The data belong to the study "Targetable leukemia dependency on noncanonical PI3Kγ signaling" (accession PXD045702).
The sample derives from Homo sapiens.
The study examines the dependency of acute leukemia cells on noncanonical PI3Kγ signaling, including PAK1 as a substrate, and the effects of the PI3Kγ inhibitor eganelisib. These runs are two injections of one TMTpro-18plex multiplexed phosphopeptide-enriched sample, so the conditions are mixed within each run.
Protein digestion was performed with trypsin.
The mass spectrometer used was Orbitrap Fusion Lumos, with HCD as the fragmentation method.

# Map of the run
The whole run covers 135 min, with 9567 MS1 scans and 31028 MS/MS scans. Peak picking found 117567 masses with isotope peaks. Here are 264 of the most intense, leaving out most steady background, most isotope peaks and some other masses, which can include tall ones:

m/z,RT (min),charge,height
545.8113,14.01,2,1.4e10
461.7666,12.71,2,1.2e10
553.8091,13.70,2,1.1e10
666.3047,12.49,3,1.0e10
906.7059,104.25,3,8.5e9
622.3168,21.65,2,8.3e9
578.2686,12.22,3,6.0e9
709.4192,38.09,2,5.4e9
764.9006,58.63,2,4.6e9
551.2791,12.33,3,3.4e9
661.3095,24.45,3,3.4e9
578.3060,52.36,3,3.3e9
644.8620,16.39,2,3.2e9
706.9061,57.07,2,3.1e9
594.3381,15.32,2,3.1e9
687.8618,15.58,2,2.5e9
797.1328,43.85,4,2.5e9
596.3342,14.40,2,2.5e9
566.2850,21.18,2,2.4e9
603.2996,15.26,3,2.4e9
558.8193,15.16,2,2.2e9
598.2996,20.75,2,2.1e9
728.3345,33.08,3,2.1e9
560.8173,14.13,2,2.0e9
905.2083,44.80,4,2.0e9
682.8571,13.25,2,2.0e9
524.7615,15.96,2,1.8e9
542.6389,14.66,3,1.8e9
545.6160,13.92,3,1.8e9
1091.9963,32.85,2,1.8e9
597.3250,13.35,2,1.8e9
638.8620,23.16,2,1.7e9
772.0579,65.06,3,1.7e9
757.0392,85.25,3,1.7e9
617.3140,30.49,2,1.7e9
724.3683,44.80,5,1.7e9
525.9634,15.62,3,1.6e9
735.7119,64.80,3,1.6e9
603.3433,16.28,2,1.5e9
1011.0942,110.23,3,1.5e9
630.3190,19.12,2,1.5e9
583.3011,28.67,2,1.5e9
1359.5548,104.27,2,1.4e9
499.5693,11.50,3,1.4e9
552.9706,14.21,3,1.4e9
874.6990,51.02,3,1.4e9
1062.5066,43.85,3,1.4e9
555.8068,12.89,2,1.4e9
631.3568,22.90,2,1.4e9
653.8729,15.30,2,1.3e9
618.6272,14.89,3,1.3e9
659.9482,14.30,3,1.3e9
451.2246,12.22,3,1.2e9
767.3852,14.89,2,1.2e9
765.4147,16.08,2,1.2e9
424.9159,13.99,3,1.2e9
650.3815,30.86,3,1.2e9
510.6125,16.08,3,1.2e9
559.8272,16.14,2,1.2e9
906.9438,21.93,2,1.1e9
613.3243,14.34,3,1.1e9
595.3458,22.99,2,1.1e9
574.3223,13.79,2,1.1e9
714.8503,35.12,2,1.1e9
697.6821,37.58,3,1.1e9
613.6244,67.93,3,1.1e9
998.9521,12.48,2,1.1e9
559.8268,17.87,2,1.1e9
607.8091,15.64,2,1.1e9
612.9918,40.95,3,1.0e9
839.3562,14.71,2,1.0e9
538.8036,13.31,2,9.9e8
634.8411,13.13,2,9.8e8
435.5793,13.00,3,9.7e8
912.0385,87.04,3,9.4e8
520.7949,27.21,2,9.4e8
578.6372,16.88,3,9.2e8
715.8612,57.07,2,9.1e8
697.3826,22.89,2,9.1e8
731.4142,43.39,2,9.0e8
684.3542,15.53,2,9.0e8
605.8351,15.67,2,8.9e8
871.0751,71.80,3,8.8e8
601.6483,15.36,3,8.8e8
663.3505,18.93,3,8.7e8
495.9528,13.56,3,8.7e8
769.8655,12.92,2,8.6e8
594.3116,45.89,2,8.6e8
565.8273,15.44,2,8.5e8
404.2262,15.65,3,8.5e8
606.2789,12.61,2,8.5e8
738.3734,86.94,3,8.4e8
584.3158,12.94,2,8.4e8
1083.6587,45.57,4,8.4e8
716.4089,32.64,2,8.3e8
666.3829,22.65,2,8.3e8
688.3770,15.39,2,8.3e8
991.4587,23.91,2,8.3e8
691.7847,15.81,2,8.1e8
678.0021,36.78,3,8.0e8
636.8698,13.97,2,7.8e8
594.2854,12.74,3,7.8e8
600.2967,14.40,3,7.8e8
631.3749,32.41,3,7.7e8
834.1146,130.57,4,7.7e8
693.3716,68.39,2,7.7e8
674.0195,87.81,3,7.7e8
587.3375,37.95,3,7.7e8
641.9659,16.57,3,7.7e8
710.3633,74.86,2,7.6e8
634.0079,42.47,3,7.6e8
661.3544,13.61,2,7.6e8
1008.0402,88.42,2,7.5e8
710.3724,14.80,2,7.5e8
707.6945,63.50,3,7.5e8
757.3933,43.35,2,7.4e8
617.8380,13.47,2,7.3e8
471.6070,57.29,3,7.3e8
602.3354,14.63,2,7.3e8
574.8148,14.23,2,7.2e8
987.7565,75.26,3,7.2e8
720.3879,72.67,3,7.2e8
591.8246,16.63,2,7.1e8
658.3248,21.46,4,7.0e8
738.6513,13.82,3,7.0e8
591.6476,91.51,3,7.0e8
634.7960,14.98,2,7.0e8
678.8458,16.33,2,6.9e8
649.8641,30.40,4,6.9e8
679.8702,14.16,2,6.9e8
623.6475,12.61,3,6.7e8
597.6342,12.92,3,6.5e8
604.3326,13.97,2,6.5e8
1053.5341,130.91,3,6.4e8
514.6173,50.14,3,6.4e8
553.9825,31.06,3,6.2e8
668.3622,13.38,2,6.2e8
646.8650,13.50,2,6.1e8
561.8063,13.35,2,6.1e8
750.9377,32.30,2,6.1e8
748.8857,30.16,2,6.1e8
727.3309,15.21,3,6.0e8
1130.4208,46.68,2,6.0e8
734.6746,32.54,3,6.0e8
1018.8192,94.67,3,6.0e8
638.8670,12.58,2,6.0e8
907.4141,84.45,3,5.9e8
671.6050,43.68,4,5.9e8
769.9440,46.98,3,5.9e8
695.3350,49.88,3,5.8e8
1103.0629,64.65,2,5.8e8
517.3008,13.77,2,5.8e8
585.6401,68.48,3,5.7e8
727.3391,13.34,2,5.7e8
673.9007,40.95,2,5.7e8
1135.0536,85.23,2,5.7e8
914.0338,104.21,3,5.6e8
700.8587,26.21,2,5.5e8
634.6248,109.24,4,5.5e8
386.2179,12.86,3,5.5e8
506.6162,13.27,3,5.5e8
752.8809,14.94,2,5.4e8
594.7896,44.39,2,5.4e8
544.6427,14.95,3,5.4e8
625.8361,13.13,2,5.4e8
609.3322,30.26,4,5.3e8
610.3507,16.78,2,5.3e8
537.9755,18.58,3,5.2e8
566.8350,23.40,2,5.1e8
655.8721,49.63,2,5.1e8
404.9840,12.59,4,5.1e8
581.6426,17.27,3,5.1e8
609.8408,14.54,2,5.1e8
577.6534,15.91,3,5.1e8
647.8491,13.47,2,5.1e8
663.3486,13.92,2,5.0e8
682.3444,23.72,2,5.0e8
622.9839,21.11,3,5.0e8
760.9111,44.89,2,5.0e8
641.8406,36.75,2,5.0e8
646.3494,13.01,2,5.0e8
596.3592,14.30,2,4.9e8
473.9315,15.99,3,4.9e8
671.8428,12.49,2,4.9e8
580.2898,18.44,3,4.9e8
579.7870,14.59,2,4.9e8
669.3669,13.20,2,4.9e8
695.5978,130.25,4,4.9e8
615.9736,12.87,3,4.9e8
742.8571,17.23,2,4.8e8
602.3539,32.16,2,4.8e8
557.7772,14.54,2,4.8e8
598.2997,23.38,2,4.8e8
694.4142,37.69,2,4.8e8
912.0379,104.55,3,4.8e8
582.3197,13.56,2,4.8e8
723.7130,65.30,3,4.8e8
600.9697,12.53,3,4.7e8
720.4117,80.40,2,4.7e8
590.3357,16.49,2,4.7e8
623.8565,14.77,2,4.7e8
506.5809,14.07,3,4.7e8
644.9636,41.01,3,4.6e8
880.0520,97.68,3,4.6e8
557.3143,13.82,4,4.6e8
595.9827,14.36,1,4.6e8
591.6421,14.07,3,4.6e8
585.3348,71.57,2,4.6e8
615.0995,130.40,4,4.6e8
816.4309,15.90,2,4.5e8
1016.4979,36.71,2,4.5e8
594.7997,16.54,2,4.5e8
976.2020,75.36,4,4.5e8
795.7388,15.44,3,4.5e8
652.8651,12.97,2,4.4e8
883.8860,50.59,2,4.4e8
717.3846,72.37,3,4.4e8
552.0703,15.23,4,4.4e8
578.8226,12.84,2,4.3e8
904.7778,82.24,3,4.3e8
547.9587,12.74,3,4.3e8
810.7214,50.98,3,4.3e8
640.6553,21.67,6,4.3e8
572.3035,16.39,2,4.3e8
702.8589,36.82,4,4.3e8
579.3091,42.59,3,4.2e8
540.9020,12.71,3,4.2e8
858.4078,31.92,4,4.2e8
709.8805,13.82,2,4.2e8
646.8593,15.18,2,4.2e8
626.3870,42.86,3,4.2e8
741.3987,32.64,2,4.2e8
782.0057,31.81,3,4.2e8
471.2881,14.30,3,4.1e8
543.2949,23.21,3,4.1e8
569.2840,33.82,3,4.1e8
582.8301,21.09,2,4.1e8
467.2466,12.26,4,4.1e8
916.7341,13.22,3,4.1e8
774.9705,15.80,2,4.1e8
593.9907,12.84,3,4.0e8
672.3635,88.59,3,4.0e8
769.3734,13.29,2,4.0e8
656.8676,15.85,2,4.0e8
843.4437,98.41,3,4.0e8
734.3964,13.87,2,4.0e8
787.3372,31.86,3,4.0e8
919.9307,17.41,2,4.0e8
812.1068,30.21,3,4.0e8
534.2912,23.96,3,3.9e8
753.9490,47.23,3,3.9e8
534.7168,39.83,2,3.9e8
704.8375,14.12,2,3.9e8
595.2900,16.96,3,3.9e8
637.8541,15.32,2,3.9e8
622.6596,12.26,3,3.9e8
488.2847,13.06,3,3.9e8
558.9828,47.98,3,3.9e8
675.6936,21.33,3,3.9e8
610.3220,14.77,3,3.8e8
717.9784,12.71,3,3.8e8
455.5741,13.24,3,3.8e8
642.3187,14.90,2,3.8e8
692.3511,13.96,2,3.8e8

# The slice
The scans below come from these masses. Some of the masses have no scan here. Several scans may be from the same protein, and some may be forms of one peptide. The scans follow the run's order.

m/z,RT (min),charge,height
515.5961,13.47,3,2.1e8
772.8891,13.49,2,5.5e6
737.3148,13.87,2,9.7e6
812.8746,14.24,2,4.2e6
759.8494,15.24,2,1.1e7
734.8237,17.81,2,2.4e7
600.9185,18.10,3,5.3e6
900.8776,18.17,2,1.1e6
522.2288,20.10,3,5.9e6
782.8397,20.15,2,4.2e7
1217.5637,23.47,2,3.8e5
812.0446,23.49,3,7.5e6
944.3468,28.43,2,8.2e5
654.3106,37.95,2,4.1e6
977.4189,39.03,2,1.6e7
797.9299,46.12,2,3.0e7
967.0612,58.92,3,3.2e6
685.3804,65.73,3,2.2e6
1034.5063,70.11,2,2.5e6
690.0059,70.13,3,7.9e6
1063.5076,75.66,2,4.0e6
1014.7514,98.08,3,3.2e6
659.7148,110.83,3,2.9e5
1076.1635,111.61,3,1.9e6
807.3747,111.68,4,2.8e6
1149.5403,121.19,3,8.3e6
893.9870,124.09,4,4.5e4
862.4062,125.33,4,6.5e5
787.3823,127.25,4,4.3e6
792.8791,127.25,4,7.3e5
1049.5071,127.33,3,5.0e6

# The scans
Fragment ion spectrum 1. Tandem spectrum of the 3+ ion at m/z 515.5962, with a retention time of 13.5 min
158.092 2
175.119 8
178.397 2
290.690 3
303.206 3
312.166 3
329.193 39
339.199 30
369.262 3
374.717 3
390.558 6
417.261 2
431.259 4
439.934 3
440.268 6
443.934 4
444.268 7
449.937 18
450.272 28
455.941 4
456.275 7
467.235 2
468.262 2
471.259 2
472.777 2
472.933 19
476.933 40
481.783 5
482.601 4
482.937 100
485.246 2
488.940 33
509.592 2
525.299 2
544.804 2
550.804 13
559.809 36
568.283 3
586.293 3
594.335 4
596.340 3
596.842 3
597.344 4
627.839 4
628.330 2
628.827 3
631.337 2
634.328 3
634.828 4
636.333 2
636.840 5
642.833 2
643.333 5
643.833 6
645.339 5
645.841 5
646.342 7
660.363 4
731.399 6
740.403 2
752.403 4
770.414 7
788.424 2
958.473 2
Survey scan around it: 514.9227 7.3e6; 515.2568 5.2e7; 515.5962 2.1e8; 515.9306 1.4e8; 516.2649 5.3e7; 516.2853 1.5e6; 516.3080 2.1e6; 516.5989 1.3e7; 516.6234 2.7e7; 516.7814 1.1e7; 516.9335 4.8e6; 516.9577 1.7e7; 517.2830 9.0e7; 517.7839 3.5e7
Rank 1: [TMTpro]-RTDALTSS[Phospho]PGR
Confidence: 98%
Protein: DNA replication licensing factor MCM2 (MCM2, P49736)
Peak labels: 158.09 = y1-NH3, 175.12 = y1, 312.17 = y3-NH3, 329.19 = y3, 339.20 = b3(2+), 374.72 = b4(2+), 431.26 = b5(2+), 472.78 = b6-H2O(2+), 481.78 = b6(2+), 482.94 = prec-H3PO4(3+), 485.25 = y5-H3PO4, 509.59 = prec-H2O(3+), 525.30 = b7(2+), 559.81 = b8-H3PO4(2+), 586.29 = y6-H3PO4, 636.84 = b10-H3PO4(2+), 660.36 = b3-NH3, 731.40 = b4-NH3, 770.41 = y8-H3PO4

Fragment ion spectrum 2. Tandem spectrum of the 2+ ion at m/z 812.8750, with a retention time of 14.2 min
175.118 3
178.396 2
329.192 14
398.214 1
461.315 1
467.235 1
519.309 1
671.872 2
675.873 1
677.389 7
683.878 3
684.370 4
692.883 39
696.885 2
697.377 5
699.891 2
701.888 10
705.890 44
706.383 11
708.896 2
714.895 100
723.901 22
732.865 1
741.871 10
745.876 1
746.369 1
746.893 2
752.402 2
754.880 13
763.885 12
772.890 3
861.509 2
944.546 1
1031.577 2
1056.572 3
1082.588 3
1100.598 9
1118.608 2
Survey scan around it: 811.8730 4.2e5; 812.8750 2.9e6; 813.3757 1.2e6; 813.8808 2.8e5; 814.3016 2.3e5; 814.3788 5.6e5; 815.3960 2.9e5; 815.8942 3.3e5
Rank 1: [TMTpro]-RTDALTS[Phospho]S[Phospho]PGR
Confidence: 60%
Could also be: [TMTpro]-RTDALT[Phospho]SS[Phospho]PGR (30%)
Too few site-determining ions to place the modification firmly.
Protein: DNA replication licensing factor MCM2 (MCM2, P49736)
Peak labels (top candidate): 175.12 = y1, 329.19 = y3, 398.21 = y4-H3PO4, 461.32 = b1, 677.39 = b3, 763.89 = prec-H3PO4(2+), 861.51 = b5, 944.55 = b6-H2O, 1031.58 = b7-H3PO4

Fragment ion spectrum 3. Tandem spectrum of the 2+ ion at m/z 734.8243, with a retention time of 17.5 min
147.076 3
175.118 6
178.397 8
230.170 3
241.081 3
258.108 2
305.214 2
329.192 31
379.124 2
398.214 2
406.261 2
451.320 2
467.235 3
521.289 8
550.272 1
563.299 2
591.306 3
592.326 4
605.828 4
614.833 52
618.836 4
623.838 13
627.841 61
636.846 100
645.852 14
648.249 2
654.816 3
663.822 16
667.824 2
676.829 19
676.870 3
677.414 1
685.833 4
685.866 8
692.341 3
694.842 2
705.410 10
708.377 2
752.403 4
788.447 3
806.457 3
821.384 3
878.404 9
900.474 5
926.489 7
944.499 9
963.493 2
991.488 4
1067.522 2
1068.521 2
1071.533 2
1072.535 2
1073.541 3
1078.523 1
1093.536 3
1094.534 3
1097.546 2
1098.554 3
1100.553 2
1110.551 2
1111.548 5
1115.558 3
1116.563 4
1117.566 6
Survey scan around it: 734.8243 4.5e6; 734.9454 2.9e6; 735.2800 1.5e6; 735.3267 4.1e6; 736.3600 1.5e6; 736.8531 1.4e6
Rank 1: [TMTpro]-TDALTS[Phospho]S[Phospho]PGR
Confidence: 85%
Protein: DNA replication licensing factor MCM2 (MCM2, P49736)
Peak labels: 175.12 = y1, 305.21 = cleaved tag, 329.19 = y3, 398.21 = y4-H3PO4, 406.26 = b1, 521.29 = b2, 592.33 = b3, 677.41 = a4, 685.83 = prec-H3PO4(2+), 705.41 = b4, 788.45 = b5-H2O, 806.46 = b5

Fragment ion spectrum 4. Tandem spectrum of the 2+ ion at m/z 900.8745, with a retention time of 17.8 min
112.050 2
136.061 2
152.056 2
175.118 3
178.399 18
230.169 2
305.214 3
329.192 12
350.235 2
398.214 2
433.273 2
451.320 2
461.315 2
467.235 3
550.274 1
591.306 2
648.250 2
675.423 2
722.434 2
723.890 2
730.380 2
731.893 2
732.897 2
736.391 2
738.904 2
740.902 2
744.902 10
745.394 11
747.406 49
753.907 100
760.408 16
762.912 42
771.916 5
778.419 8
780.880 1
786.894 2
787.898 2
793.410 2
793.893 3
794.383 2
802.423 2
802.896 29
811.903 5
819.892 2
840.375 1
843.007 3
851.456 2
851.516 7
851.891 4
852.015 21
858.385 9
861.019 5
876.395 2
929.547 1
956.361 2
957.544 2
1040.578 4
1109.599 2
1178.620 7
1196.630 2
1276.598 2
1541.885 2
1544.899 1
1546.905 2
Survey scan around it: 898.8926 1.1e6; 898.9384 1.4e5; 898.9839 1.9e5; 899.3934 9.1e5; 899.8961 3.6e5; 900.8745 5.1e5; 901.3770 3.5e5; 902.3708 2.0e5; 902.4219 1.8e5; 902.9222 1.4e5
Rank 1: [TMTpro]-RGNDPLT[Phospho]S[Phospho]S[Phospho]PGR
Confidence: 99%
Protein: DNA replication licensing factor MCM2 (MCM2, P49736)
Peak labels: 175.12 = y1, 305.21 = cleaved tag, 329.19 = y3, 398.21 = y4-H3PO4, 461.32 = b1, 730.38 = b4-NH3, 747.41 = b4, 851.89 = prec-H3PO4(2+), 929.55 = a6, 956.36 = y8-H3PO4, 957.54 = b6, 1040.58 = b7-H3PO4

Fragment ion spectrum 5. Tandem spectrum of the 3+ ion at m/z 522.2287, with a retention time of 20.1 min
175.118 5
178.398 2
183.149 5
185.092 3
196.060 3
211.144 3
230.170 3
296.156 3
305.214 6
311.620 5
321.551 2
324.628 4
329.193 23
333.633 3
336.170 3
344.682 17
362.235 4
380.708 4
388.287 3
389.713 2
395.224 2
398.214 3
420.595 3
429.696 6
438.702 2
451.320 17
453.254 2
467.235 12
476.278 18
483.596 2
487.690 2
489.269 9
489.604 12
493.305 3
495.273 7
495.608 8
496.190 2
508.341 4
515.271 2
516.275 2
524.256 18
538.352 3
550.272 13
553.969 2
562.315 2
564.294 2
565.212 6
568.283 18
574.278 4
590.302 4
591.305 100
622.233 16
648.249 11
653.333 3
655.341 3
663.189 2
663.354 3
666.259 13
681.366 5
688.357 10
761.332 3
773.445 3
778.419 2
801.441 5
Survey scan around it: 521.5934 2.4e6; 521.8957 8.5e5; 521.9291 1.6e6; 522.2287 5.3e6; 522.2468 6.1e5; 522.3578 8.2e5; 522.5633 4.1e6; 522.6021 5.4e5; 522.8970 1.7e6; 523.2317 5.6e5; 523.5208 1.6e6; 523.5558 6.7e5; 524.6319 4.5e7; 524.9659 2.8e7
Rank 1: [TMTpro]-GNDPLTS[Phospho]S[Phospho]PGR
Confidence: 99%
Protein: DNA replication licensing factor MCM2 (MCM2, P49736)
Peak labels: 175.12 = y1, 183.15 = internal PL-CO, 211.14 = internal PL, 305.21 = cleaved tag, 329.19 = y3, 333.63 = y6-H3PO4(2+), 362.24 = b1, 398.21 = y4-H3PO4, 438.70 = y8-H3PO4(2+), 476.28 = b2, 487.69 = y8(2+), 496.19 = y4, 565.21 = y5-H3PO4, 574.28 = b3-NH3, 591.31 = b3, 663.19 = y5, 666.26 = y6-H3PO4, 688.36 = b4, 773.45 = a5, 801.44 = b5

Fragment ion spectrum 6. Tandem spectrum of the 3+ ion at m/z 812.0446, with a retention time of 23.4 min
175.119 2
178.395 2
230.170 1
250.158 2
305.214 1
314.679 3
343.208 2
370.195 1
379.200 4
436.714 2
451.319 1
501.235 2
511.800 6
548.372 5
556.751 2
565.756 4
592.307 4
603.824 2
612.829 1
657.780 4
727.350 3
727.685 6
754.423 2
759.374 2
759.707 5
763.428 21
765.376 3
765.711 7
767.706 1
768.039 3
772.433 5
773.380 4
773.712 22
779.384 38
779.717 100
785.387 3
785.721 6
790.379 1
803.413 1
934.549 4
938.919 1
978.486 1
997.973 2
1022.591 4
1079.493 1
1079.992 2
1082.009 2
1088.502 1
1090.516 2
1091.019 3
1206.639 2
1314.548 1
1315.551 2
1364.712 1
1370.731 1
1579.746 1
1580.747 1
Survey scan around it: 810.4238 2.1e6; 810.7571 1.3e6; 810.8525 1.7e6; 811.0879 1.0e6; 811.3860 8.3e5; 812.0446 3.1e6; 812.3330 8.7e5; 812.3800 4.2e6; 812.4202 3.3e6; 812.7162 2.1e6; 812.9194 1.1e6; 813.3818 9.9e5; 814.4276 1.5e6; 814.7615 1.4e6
Rank 1: [TMTpro]-RGLLYDS[Phospho]DEEDEERPAR
Confidence: 99%
Protein: DNA replication licensing factor MCM2 (MCM2, P49736)
Peak labels: 175.12 = y1, 250.16 = y4(2+), 305.21 = cleaved tag, 314.68 = y5(2+), 343.21 = y3, 370.20 = y6-H2O(2+), 379.20 = y6(2+), 436.71 = y7(2+), 501.24 = y8(2+), 511.80 = b6(2+), 556.75 = y9-H2O(2+), 565.76 = y9(2+), 603.82 = b8-H3PO4(2+), 657.78 = y11-H3PO4(2+), 779.38 = prec-H3PO4(3+), 779.72 = prec-H3PO4(3+)+i, 790.38 = b11-H3PO4(2+), 1022.59 = b6, 1206.64 = b8-H3PO4, 1314.55 = y11-H3PO4, 1315.55 = y11-H3PO4+i, 1579.75 = b11-H3PO4, 1580.75 = b11-H3PO4+i

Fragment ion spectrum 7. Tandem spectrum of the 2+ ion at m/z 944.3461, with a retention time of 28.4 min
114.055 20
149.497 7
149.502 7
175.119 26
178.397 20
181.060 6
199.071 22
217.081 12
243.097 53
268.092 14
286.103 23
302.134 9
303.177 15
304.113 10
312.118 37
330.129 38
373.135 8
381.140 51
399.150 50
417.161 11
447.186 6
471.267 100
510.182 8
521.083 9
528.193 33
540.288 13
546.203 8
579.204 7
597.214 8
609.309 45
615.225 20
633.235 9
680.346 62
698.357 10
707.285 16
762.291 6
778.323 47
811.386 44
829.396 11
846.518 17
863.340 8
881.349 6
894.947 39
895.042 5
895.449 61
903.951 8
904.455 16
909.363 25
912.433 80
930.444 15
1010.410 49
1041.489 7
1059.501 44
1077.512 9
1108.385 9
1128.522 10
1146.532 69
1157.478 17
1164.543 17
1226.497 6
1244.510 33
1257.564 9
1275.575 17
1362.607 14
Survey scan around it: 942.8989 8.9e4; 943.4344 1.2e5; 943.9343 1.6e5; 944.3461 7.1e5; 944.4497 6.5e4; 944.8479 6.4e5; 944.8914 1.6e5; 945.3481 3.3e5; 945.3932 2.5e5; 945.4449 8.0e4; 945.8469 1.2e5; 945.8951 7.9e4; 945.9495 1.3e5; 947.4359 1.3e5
Rank 1: [Acetyl]-AESSESFTMAS[Phospho]S[Phospho]PAQR
Confidence: 99%
Protein: DNA replication licensing factor MCM2 (MCM2, P49736)
Peak labels: 114.06 = b1, 175.12 = y1, 199.07 = internal ES-H2O, 217.08 = internal ES, 243.10 = b2, 286.10 = internal ESS-H2O, 302.13 = a3, 303.18 = y2, 304.11 = internal ESS, 312.12 = b3-H2O, 330.13 = b3, 399.15 = b4-H2O, 417.16 = b4, 471.27 = y4, 528.19 = b5-H2O, 540.29 = y5-H3PO4, 546.20 = b5, 615.23 = b6-H2O, 633.24 = b6, 707.29 = y6-H3PO4, 762.29 = b7-H2O, 778.32 = y7-H3PO4, 863.34 = b8-H2O, 881.35 = b8, 909.36 = y8-H3PO4, 1010.41 = y9-H3PO4, 1108.39 = y9, 1157.48 = y10-H3PO4, 1244.51 = y11-H3PO4

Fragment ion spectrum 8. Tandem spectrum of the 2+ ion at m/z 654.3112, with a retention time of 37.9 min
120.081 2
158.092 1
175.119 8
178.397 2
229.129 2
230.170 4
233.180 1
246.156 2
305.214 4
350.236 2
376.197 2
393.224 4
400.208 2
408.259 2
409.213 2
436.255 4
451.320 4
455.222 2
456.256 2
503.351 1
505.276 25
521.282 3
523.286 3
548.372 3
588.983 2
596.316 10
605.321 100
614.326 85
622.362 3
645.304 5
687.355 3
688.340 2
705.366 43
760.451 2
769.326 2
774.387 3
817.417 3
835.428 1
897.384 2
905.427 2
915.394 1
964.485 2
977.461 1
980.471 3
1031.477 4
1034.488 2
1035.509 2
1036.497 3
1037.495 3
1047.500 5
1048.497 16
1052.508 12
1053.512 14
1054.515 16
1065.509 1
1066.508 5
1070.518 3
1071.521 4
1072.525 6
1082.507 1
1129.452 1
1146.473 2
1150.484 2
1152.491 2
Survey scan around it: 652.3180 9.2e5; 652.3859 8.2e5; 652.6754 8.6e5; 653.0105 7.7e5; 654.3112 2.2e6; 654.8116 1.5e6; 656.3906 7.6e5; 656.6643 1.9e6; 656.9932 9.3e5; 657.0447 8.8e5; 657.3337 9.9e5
Rank 1: [TMTpro]-MS[Phospho]PSQFAR
Confidence: 99%
Protein: Protein PAT1 homolog 1 (PATL1, Q86TB9)
Peak labels: 120.08 = imm. F, 158.09 = y1-NH3, 175.12 = y1, 229.13 = y2-NH3, 246.16 = y2, 305.21 = cleaved tag, 376.20 = y3-NH3, 393.22 = y3, 408.26 = a1, 436.26 = b1, 505.28 = b2-H3PO4, 521.28 = y4, 605.32 = prec-H3PO4(2+), 645.30 = prec-H2O(2+), 687.36 = y6-H2O, 688.34 = y6-NH3, 705.37 = y6, 769.33 = b4-H2O, 774.39 = y7-H3PO4, 817.42 = b5-H3PO4, 897.38 = b5-H2O, 915.39 = b5, 964.49 = b6-H3PO4

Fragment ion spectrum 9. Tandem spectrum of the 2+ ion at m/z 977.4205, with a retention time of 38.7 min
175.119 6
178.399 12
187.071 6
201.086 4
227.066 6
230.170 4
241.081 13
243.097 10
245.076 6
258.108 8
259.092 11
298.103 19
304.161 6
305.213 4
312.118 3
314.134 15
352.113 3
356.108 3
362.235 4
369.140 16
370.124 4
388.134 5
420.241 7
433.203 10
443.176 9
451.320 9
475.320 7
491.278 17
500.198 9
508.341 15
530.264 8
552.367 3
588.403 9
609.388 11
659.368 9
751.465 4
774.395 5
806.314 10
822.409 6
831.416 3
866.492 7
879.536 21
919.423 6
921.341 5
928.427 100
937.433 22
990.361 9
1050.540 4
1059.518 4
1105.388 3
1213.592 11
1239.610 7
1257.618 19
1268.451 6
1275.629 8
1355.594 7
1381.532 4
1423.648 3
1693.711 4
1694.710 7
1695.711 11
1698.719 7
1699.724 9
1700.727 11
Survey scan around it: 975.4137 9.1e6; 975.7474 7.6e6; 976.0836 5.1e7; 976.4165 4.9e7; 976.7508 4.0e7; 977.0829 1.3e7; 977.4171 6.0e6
Rank 1: [TMTpro]-GLLYDS[Phospho]DEEDEER
Confidence: 99%
Protein: DNA replication licensing factor MCM2 (MCM2, P49736)
Peak labels: 175.12 = y1, 304.16 = y2, 305.21 = cleaved tag, 362.24 = b1, 433.20 = y3, 475.32 = b2, 588.40 = b3, 751.47 = b4, 806.31 = y6, 866.49 = b5, 921.34 = y7, 928.43 = prec-H3PO4(2+), 990.36 = y8-H3PO4, 1050.54 = b7-H3PO4, 1105.39 = y9-H3PO4, 1268.45 = y10-H3PO4, 1381.53 = y11-H3PO4, 1423.65 = b10-H3PO4

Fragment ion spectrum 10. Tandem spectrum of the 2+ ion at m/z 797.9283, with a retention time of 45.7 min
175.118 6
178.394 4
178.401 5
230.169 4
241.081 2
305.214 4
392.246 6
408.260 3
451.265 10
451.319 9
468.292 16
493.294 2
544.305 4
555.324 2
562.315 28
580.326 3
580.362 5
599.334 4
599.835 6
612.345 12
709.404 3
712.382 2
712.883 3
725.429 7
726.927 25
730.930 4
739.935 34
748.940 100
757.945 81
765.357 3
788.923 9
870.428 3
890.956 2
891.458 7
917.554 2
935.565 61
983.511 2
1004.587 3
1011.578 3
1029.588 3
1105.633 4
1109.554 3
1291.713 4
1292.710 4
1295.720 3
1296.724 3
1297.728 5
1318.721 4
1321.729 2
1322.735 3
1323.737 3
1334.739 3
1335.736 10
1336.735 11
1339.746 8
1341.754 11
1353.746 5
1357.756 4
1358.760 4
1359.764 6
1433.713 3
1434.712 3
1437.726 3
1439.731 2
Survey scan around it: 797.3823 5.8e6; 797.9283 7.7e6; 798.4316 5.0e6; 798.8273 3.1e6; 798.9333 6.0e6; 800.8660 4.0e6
Rank 1: [TMTpro]-STS[Phospho]PIIGSPPVR
Confidence: 99%
Protein: Protein PAT1 homolog 1 (PATL1, Q86TB9)
Peak labels: 175.12 = y1, 305.21 = cleaved tag, 392.25 = b1, 451.27 = y4-NH3, 468.29 = y4, 493.29 = b2, 555.32 = y5, 562.32 = b3-H3PO4, 612.35 = y6, 725.43 = y7, 748.94 = prec-H3PO4(2+), 788.92 = prec-H2O(2+), 870.43 = b5, 917.55 = y9-H2O, 935.57 = y9, 983.51 = b6, 1004.59 = y10-H3PO4, 1029.59 = b8-H3PO4, 1105.63 = y11-H3PO4, 1109.55 = b8-H2O

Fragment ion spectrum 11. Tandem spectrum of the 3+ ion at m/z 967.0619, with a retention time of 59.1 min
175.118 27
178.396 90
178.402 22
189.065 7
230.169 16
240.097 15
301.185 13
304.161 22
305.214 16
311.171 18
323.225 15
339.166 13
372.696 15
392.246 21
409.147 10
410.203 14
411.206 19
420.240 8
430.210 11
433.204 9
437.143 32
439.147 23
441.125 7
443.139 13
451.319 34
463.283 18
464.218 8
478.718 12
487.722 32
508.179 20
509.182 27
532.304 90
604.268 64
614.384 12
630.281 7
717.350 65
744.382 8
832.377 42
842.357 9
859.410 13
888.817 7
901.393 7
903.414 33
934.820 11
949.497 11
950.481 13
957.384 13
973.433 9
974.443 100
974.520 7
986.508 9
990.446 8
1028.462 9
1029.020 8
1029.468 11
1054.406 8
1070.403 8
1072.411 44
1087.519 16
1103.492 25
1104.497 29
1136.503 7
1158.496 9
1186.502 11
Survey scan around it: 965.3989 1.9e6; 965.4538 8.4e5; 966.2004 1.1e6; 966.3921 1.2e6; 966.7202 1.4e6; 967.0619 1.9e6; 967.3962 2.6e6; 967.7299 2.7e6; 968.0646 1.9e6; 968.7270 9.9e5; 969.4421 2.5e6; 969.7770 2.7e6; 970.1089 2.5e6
Rank 1: [TMTpro]-SAS[Phospho]PDDDLGSS[Phospho]NWEAADLGNEER
Confidence: 50%
Could also be: [TMTpro]-SAS[Phospho]PDDDLGS[Phospho]SNWEAADLGNEER (50%)
Too few site-determining ions to place the modification firmly.
Protein: Small acidic protein (SMAP, O00193)
Peak labels (top candidate): 175.12 = y1, 304.16 = y2, 305.21 = cleaved tag, 392.25 = b1, 433.20 = y3, 443.14 = internal PDDD, 463.28 = b2, 532.30 = b3-H3PO4, 604.27 = y5, 630.28 = b3, 717.35 = y6, 744.38 = b5-H3PO4, 832.38 = y7, 842.36 = b5, 859.41 = b6-H3PO4, 903.41 = y8, 957.38 = b6, 974.44 = y9, 1054.41 = b7-H2O, 1072.41 = b7, 1087.52 = b8-H3PO4, 1103.49 = y10, 1104.50 = y10+i

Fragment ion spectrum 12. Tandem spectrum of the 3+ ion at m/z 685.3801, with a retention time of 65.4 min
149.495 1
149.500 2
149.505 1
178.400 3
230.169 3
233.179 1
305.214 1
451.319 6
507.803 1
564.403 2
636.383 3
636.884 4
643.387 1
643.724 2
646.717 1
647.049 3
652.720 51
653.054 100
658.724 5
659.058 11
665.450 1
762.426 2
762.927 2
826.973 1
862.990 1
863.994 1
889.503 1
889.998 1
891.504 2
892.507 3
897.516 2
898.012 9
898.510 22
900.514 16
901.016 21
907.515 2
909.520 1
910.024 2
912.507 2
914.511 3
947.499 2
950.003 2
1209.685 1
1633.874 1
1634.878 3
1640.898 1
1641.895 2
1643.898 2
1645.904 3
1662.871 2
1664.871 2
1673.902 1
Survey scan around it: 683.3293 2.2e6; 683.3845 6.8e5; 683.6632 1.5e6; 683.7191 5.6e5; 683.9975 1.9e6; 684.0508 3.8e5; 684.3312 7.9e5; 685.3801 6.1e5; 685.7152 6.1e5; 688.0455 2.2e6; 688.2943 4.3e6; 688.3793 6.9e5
Rank 1: [TMTpro]-SASALTYTASSTSAK[TMTpro]
Confidence: 45%
Protein: Ubiquitin carboxyl-terminal hydrolase 31 (USP31, Q70CQ4), if the peptide is right
Peak labels: 305.21 = cleaved tag, 451.32 = y1, 1662.87 = y14

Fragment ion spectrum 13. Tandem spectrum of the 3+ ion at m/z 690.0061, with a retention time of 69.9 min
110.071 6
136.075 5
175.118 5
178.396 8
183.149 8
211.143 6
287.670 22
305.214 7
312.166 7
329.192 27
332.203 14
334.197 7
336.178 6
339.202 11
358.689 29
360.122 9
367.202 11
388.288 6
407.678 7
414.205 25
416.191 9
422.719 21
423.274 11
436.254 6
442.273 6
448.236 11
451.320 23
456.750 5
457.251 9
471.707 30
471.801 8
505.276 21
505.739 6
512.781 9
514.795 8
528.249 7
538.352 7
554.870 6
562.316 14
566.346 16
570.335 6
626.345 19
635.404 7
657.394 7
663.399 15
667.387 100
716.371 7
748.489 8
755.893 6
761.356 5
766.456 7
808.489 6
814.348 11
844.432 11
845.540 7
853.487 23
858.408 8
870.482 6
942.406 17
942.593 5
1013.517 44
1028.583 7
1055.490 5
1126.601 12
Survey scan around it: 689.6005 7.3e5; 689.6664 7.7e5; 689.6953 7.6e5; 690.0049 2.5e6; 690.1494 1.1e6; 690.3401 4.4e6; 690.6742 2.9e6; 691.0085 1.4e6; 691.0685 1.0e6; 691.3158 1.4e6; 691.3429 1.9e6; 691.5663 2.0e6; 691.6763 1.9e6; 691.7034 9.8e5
Rank 1: [TMTpro]-MS[Phospho]PNQLC[Carbamidomethyl]SVPLQPGR
Confidence: 99%
Protein: a variant or close relative of Protein PAT1 homolog 1 (PATL1, Q86TB9)
Peak labels: 175.12 = y1, 183.15 = internal PL-CO, 211.14 = internal PL, 305.21 = cleaved tag, 312.17 = y3-NH3, 329.19 = y3, 334.20 = y6(2+), 339.20 = internal PLQ, 436.25 = b1, 457.25 = y4, 505.28 = b2-H3PO4, 570.34 = y5, 667.39 = y6, 716.37 = b4-H3PO4, 766.46 = y7, 814.35 = b4, 844.43 = b5-H3PO4, 853.49 = y8, 942.41 = b5, 1013.52 = y9, 1055.49 = b6, 1126.60 = y10

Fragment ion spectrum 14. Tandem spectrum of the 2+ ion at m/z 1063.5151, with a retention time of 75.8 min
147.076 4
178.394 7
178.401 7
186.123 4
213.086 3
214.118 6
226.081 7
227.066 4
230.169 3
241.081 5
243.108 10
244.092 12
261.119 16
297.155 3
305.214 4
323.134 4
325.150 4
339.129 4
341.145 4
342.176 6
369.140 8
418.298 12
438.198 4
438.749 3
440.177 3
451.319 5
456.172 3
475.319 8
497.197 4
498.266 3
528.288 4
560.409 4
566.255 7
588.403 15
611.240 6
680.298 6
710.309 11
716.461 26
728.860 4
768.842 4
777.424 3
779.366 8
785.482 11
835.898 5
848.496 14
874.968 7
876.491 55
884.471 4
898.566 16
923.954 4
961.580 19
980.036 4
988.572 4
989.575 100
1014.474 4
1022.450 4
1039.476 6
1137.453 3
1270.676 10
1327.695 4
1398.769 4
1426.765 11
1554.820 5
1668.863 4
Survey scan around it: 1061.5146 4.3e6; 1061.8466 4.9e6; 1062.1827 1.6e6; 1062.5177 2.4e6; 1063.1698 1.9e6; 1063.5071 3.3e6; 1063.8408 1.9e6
Rank 1: [TMTpro]-LGLQC[Carbamidomethyl]LPS[Phospho]DGVQNVNQ
Confidence: 99%
Protein: Reduced folate transporter (SLC19A1, P41440)
Peak labels: 147.08 = y1, 186.12 = internal NV-CO, 214.12 = internal NV, 243.11 = y2-H2O, 244.09 = y2-NH3, 261.12 = y2, 305.21 = cleaved tag, 342.18 = y3-H2O, 418.30 = b1, 475.32 = b2, 560.41 = a3, 588.40 = b3, 716.46 = b4, 848.50 = a5, 876.49 = b5, 961.58 = a6, 989.58 = b6, 1039.48 = y10-H3PO4, 1137.45 = y10, 1270.68 = b9-H3PO4, 1327.70 = b10-H3PO4, 1426.77 = b11-H3PO4, 1554.82 = b12-H3PO4, 1668.86 = b13-H3PO4

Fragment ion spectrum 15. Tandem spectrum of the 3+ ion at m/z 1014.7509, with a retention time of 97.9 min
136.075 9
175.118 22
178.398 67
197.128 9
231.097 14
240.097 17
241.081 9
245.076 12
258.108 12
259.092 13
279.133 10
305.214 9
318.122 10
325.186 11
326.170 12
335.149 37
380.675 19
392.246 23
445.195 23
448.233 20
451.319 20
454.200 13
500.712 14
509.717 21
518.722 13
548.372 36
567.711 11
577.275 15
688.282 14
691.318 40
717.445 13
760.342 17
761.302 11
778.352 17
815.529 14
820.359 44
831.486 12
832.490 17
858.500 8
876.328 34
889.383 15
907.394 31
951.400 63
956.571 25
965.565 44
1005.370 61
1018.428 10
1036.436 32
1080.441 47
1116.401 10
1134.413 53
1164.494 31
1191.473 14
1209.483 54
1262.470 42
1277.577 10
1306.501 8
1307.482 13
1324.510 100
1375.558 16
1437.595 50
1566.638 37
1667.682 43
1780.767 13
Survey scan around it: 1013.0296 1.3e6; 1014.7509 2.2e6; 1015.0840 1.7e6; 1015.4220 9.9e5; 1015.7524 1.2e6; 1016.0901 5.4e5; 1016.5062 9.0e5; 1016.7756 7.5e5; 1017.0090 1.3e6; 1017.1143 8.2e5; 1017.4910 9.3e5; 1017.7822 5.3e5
Rank 1: [TMTpro]-SS[Phospho]SDDEEQLTELDEEMENEIC[Carbamidomethyl]R
Confidence: 55%
Could also be: [TMTpro]-SSS[Phospho]DDEEQLTELDEEMENEIC[Carbamidomethyl]R (40%)
Too few site-determining ions to place the modification firmly.
Protein: Protein SAAL1 (SAAL1, Q96ER3)
Peak labels (top candidate): 175.12 = y1, 231.10 = internal TE, 240.10 = internal EQ-H2O, 241.08 = internal EE-H2O, 245.08 = internal DE, 258.11 = internal EQ, 259.09 = internal EE, 305.21 = cleaved tag, 318.12 = y2-NH3, 335.15 = y2, 392.25 = b1, 448.23 = y3, 577.28 = y4, 691.32 = y5, 761.30 = b4, 778.35 = b5-H3PO4, 820.36 = y6, 876.33 = b5, 907.39 = b6-H3PO4, 951.40 = y7, 1005.37 = b6, 1036.44 = b7-H3PO4, 1080.44 = y8, 1116.40 = b7-H2O, 1134.41 = b7, 1164.49 = b8-H3PO4, 1191.47 = y9-H2O, 1209.48 = y9, 1262.47 = b8, 1277.58 = b9-H3PO4, 1306.50 = y10-H2O, 1307.48 = y10-NH3, 1324.51 = y10, 1375.56 = b9, 1437.60 = y11, 1566.64 = y12, 1667.68 = y13, 1780.77 = y14

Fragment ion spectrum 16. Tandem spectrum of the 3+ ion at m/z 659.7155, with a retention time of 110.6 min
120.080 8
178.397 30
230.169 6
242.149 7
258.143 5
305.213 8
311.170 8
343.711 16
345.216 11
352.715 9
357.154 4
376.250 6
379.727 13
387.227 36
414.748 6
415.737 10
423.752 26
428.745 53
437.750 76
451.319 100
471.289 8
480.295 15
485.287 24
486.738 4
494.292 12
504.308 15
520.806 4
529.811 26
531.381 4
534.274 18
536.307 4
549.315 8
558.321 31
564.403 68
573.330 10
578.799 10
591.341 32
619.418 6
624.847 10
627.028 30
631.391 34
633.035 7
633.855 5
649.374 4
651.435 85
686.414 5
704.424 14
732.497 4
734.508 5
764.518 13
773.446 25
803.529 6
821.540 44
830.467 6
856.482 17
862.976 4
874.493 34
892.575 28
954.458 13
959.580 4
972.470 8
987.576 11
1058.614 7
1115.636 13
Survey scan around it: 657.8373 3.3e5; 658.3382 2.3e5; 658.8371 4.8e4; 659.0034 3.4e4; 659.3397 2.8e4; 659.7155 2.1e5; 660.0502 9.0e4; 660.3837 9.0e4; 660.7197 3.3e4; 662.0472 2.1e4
Rank 1: [TMTpro]-AGASIS[Phospho]TLAGLSLK[TMTpro]
Confidence: 95%
Protein: Dynactin subunit 4 (DCTN4, Q9UJW0)
Peak labels: 242.15 = internal LAG, 258.14 = internal GLS, 305.21 = cleaved tag, 376.25 = b1, 451.32 = y1, 504.31 = b3, 564.40 = y2, 573.33 = b4-H2O, 591.34 = b4, 651.44 = y3, 686.41 = b5-H2O, 704.42 = b5, 764.52 = y4, 773.45 = b6-H3PO4, 803.53 = y5-H2O, 821.54 = y5, 874.49 = b7-H3PO4, 892.58 = y6, 954.46 = b7-H2O, 972.47 = b7, 987.58 = b8-H3PO4, 1058.61 = b9-H3PO4, 1115.64 = b10-H3PO4

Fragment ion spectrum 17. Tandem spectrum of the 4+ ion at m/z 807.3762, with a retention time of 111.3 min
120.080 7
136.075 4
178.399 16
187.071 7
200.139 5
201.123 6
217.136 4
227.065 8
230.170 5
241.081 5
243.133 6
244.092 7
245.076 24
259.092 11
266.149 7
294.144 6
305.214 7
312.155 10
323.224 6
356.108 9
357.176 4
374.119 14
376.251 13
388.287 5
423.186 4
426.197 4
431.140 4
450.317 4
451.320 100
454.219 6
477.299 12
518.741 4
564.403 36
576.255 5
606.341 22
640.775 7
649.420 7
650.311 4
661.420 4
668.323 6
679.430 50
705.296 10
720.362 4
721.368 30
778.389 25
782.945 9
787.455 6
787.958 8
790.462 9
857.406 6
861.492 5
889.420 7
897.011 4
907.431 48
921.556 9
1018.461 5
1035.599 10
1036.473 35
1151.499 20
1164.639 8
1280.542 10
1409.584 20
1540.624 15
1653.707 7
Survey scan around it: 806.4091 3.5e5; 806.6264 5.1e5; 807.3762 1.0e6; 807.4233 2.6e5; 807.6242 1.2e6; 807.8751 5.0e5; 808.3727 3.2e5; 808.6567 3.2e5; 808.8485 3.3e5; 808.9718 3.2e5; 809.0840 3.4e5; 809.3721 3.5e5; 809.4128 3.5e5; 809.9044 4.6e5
Rank 1: [TMTpro]-ATEDGEEDEEMIES[Phospho]IENLEDLK[TMTpro]
Confidence: 99%
Protein: DNA replication licensing factor MCM2 (MCM2, P49736)
Peak labels: 187.07 = internal GE, 227.07 = internal ED-H2O, 241.08 = internal EE-H2O, 243.13 = internal IE, 244.09 = internal EN, 245.08 = internal ED, 259.09 = internal EE, 305.21 = cleaved tag, 356.11 = internal EED-H2O, 357.18 = internal IEN, 374.12 = internal EED, 376.25 = b1, 431.14 = internal EDGE, 451.32 = y1, 477.30 = b2, 564.40 = y2, 606.34 = b3, 661.42 = y3-H2O, 679.43 = y3, 721.37 = b4, 778.39 = b5, 790.46 = y4-H2O, 889.42 = b6-H2O, 907.43 = b6, 921.56 = y5, 1018.46 = b7-H2O, 1035.60 = y6, 1036.47 = b7, 1151.50 = b8, 1164.64 = y7, 1280.54 = b9, 1409.58 = b10, 1540.62 = b11, 1653.71 = b12

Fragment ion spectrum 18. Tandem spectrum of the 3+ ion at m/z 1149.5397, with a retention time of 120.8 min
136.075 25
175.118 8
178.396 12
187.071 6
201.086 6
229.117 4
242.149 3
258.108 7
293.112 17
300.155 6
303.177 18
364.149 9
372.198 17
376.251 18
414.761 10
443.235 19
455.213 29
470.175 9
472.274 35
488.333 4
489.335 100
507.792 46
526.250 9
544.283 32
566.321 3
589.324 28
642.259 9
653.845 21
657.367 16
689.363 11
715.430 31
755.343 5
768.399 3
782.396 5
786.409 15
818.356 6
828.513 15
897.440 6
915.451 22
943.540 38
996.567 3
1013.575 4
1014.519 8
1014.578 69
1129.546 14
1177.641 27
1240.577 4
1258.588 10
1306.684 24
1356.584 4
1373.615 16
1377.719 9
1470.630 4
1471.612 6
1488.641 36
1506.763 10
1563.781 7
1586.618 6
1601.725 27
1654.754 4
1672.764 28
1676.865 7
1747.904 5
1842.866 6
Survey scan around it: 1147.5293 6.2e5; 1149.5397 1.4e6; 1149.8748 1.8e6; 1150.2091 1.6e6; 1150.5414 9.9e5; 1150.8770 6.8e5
Rank 1: [TMTpro]-AIPELDAYEAEGLALDDEDVEELTAS[Phospho]QR
Confidence: 99%
Protein: DNA replication licensing factor MCM2 (MCM2, P49736)
Peak labels: 136.08 = imm. Y, 175.12 = y1, 187.07 = internal DA, 201.09 = internal EA, 229.12 = internal LD, 242.15 = internal GLA, 258.11 = internal AEG, 293.11 = internal YE, 300.16 = internal LDA, 303.18 = y2, 364.15 = internal AYE, 372.20 = y3-H3PO4, 376.25 = b1, 443.24 = y4-H3PO4, 455.21 = internal PELD, 470.18 = y3, 489.34 = b2, 526.25 = internal PELDA, 544.28 = y5-H3PO4, 642.26 = y5, 657.37 = y6-H3PO4, 715.43 = b4, 755.34 = y6, 786.41 = y7-H3PO4, 828.51 = b5, 915.45 = y8-H3PO4, 943.54 = b6, 996.57 = b7-H2O, 1014.52 = y9-H3PO4, 1014.58 = b7, 1129.55 = y10-H3PO4, 1177.64 = b8, 1258.59 = y11-H3PO4, 1306.68 = b9, 1373.62 = y12-H3PO4, 1377.72 = b10, 1470.63 = y26-H2O(2+), 1488.64 = y13-H3PO4, 1506.76 = b11, 1563.78 = b12, 1586.62 = y13, 1601.73 = y14-H3PO4, 1672.76 = y15-H3PO4, 1676.87 = b13, 1747.90 = b14, 1842.87 = y17-H3PO4

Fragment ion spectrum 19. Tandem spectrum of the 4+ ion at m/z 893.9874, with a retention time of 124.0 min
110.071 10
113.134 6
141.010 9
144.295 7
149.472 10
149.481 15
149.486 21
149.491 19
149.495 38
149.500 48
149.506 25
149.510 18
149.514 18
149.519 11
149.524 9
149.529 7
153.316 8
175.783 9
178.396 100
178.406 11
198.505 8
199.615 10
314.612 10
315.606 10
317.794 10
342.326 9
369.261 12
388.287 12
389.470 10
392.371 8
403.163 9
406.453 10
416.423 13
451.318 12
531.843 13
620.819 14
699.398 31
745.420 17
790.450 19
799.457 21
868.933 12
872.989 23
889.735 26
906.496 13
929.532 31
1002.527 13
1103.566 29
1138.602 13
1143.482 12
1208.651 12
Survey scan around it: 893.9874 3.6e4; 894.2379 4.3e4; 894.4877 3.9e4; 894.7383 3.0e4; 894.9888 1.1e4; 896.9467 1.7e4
Rank 1: [TMTpro]-K[TMTpro]PVEGYDISFLITNFHTEQMYK[TMTpro]
Confidence: 99%
Protein: Actin-related protein 2/3 complex subunit 4 (ARPC4, P59998)
Peak labels: 110.07 = imm. H, 369.26 = b1(2+), 451.32 = y1, 531.84 = b4(2+), 620.82 = y7(2+), 699.40 = b7(2+), 745.42 = y3, 790.45 = b9-H2O(2+), 799.46 = b9(2+), 872.99 = b10(2+), 889.74 = prec-NH3(4+), 929.53 = b11(2+), 1002.53 = y5, 1103.57 = y6

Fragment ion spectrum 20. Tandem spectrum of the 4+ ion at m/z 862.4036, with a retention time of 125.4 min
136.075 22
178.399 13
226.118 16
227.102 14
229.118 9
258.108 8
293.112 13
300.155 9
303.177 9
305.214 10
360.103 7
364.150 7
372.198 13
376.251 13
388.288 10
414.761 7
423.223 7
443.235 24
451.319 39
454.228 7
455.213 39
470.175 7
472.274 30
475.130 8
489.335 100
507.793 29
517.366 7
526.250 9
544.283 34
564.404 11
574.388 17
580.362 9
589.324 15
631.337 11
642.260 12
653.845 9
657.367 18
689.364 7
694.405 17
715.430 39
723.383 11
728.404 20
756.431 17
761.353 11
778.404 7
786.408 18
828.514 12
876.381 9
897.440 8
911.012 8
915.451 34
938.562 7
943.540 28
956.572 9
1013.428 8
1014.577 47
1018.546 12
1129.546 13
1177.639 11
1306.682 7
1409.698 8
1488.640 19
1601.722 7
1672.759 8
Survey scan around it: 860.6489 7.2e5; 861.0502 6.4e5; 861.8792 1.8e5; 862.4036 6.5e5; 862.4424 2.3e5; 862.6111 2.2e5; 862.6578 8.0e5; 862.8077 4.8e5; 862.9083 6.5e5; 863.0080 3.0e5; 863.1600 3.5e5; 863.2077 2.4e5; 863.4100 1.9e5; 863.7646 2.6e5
Same neutral mass as scan 18, in a different charge state, but 5 min later. Shared peaks include that scan's b5, b6, b7, b8, b9, y2, y3 and y5.
Rank 1: [TMTpro]-AIPELDAYEAEGLALDDEDVEELTAS[Phospho]QR
Confidence: 99%
Protein: DNA replication licensing factor MCM2 (MCM2, P49736)
Peak labels: 136.08 = imm. Y, 227.10 = internal PE, 229.12 = internal LD, 258.11 = internal AEG, 293.11 = internal YE, 300.16 = internal LDA, 303.18 = y2, 305.21 = cleaved tag, 360.10 = internal DDE, 364.15 = internal AYE, 372.20 = y3-H3PO4, 376.25 = b1, 443.24 = y4-H3PO4, 455.21 = internal PELD, 470.18 = y3, 475.13 = internal DDED, 489.34 = b2, 526.25 = internal PELDA, 544.28 = y5-H3PO4, 642.26 = y5, 657.37 = y6-H3PO4, 715.43 = b4, 786.41 = y7-H3PO4, 828.51 = b5, 915.45 = y8-H3PO4, 943.54 = b6, 1013.43 = y8, 1014.58 = b7, 1129.55 = y10-H3PO4, 1177.64 = b8, 1306.68 = b9, 1488.64 = y13-H3PO4, 1601.72 = y14-H3PO4, 1672.76 = y15-H3PO4

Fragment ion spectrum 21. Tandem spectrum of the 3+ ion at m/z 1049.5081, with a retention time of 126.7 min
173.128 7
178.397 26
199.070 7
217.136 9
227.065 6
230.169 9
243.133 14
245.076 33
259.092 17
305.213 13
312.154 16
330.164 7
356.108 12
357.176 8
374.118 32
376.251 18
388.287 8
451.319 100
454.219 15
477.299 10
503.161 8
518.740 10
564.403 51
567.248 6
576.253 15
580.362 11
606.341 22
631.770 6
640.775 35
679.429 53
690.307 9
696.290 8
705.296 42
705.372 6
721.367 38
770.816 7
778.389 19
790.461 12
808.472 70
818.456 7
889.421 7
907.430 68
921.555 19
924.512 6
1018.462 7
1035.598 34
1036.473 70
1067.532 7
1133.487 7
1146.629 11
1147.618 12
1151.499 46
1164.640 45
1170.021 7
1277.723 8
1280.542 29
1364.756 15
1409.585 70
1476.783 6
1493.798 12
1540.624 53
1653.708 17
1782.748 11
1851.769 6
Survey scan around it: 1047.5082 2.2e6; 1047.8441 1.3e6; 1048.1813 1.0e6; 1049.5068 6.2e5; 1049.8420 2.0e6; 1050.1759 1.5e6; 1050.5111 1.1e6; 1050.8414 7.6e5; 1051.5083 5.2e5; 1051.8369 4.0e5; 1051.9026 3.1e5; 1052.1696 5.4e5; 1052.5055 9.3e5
Against scan 17, the neutral mass is about 79.97 Da lighter. The peaks in common include scan 17's b11, b12, y1, y2, y3, y5, y6 and y7.
Rank 1: [TMTpro]-ATEDGEEDEEMIESIENLEDLK[TMTpro]
Confidence: 99%
Protein: DNA replication licensing factor MCM2 (MCM2, P49736)
Peak labels: 227.07 = internal ED-H2O, 243.13 = internal IE, 245.08 = internal ED, 259.09 = internal EE, 305.21 = cleaved tag, 312.15 = internal IES-H2O, 330.16 = internal IES, 356.11 = internal EED-H2O, 357.18 = internal IEN, 374.12 = internal EED, 376.25 = b1, 451.32 = y1, 477.30 = b2, 503.16 = internal EEDE, 564.40 = y2, 606.34 = b3, 679.43 = y3, 721.37 = b4, 778.39 = b5, 790.46 = y4-H2O, 808.47 = y4, 889.42 = b6-H2O, 907.43 = b6, 921.56 = y5, 1018.46 = b7-H2O, 1035.60 = y6, 1036.47 = b7, 1133.49 = b8-H2O, 1146.63 = y7-H2O, 1147.62 = y7-NH3, 1151.50 = b8, 1164.64 = y7, 1277.72 = y8, 1280.54 = b9, 1364.76 = y9, 1409.59 = b10, 1476.78 = y10-NH3, 1493.80 = y10, 1540.62 = b11, 1653.71 = b12, 1782.75 = b13, 1851.77 = b14-H2O

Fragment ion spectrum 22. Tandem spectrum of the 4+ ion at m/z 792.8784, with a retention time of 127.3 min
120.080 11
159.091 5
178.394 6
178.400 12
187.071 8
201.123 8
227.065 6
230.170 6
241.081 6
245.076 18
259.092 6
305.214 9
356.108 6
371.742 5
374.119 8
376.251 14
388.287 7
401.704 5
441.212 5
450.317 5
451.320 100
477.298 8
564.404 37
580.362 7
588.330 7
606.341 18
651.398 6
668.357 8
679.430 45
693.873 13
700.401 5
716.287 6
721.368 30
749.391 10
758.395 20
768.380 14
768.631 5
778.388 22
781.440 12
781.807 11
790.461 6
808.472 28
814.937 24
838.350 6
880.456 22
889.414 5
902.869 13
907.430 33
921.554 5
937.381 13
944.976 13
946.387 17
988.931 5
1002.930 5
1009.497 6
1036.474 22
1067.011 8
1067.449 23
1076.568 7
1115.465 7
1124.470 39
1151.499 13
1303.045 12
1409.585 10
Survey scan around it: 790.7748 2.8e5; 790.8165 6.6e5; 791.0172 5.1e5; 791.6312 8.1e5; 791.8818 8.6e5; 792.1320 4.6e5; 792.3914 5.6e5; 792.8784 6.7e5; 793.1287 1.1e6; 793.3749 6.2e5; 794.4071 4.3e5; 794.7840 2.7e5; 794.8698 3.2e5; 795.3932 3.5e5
Relative to scan 21, this peptide measures about 21.98 Da heavier. Shared peaks include that scan's b7, b8, b10, y1, y2, y3, y4 and y5.
Rank 1: [TMTpro]-ATEDGEEDEEMIESIENLEDLK[TMTpro], carrying a sodium ion in place of a proton (+21.982 Da) at an undetermined site
Confidence: 90%
Protein: DNA replication licensing factor MCM2 (MCM2, P49736)
Peak labels: 187.07 = internal GE, 201.12 = internal SI, 227.07 = internal ED-H2O, 241.08 = internal EE-H2O, 245.08 = internal ED, 259.09 = internal EE, 305.21 = cleaved tag, 356.11 = internal EED-H2O, 374.12 = internal EED, 376.25 = b1, 451.32 = y1, 477.30 = b2, 564.40 = y2, 588.33 = b3-H2O, 606.34 = b3, 679.43 = y3, 721.37 = b4, 749.39 = y10-H2O(2+), 758.40 = y10(2+), 778.39 = b5, 790.46 = y4-H2O, 808.47 = y4, 814.94 = y11(2+), 880.46 = y12(2+), 889.41 = b6-H2O, 907.43 = b6, 921.55 = y5, 944.98 = y13(2+), 1009.50 = y14(2+), 1036.47 = b7, 1067.01 = y15(2+), 1151.50 = b8, 1409.59 = b10

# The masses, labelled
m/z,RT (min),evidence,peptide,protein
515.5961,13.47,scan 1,[TMTpro]-RTDALTSS[Phospho]PGR,MCM2
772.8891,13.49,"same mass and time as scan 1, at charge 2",[TMTpro]-RTDALTSS[Phospho]PGR,MCM2
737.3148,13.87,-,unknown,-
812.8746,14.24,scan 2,[TMTpro]-RTDALTS[Phospho]S[Phospho]PGR (site uncertain),MCM2
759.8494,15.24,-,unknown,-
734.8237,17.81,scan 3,[TMTpro]-TDALTS[Phospho]S[Phospho]PGR,MCM2
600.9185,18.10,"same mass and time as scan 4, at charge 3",[TMTpro]-RGNDPLT[Phospho]S[Phospho]S[Phospho]PGR,MCM2
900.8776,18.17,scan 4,[TMTpro]-RGNDPLT[Phospho]S[Phospho]S[Phospho]PGR,MCM2
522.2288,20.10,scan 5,[TMTpro]-GNDPLTS[Phospho]S[Phospho]PGR,MCM2
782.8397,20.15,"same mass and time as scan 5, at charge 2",[TMTpro]-GNDPLTS[Phospho]S[Phospho]PGR,MCM2
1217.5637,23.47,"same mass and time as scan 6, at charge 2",[TMTpro]-RGLLYDS[Phospho]DEEDEERPAR,MCM2
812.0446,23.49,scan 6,[TMTpro]-RGLLYDS[Phospho]DEEDEERPAR,MCM2
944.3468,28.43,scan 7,[Acetyl]-AESSESFTMAS[Phospho]S[Phospho]PAQR,MCM2
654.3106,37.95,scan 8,[TMTpro]-MS[Phospho]PSQFAR,PATL1
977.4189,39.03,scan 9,[TMTpro]-GLLYDS[Phospho]DEEDEER,MCM2
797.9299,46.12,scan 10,[TMTpro]-STS[Phospho]PIIGSPPVR,PATL1
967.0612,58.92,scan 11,[TMTpro]-SAS[Phospho]PDDDLGSS[Phospho]NWEAADLGNEER (site uncertain),SMAP
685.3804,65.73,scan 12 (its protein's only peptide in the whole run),[TMTpro]-SASALTYTASSTSAK[TMTpro] (only a guess),"USP31, if the peptide is right (rests on one peptide)"
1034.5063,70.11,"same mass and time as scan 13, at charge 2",[TMTpro]-MS[Phospho]PNQLC[Carbamidomethyl]SVPLQPGR,a variant or close relative of PATL1
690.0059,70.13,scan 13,[TMTpro]-MS[Phospho]PNQLC[Carbamidomethyl]SVPLQPGR,a variant or close relative of PATL1
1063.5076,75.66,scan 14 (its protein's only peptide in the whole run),[TMTpro]-LGLQC[Carbamidomethyl]LPS[Phospho]DGVQNVNQ,SLC19A1 (rests on one peptide)
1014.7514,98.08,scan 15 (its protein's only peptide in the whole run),[TMTpro]-SS[Phospho]SDDEEQLTELDEEMENEIC[Carbamidomethyl]R (site uncertain),SAAL1 (rests on one peptide)
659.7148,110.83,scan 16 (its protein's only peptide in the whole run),[TMTpro]-AGASIS[Phospho]TLAGLSLK[TMTpro],DCTN4 (rests on one peptide)
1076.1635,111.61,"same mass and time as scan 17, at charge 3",[TMTpro]-ATEDGEEDEEMIES[Phospho]IENLEDLK[TMTpro],MCM2
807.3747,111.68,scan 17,[TMTpro]-ATEDGEEDEEMIES[Phospho]IENLEDLK[TMTpro],MCM2
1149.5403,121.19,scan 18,[TMTpro]-AIPELDAYEAEGLALDDEDVEELTAS[Phospho]QR,MCM2
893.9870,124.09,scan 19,[TMTpro]-K[TMTpro]PVEGYDISFLITNFHTEQMYK[TMTpro],ARPC4
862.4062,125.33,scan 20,[TMTpro]-AIPELDAYEAEGLALDDEDVEELTAS[Phospho]QR,MCM2
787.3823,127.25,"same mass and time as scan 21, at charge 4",[TMTpro]-ATEDGEEDEEMIESIENLEDLK[TMTpro],MCM2
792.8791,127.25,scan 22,[TMTpro]-ATEDGEEDEEMIESIENLEDLK[TMTpro] with a sodium ion in place of a proton (+21.982 Da) (unlocalised),MCM2
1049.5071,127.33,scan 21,[TMTpro]-ATEDGEEDEEMIESIENLEDLK[TMTpro],MCM2

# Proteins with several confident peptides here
- Scans 1, 2, 3, 4, 5, 6, 7, 9, 17, 18, 20, 21 and 22: 9 peptides of DNA replication licensing factor MCM2 (MCM2, P49736). These scans cover residues 2-17, 19-30, 34-44, 83-110, 133-149 and 157-178 of its 904 residues.
- Scans 8, 10 and 13: 3 peptides of Protein PAT1 homolog 1 (PATL1, Q86TB9) or of its close relatives.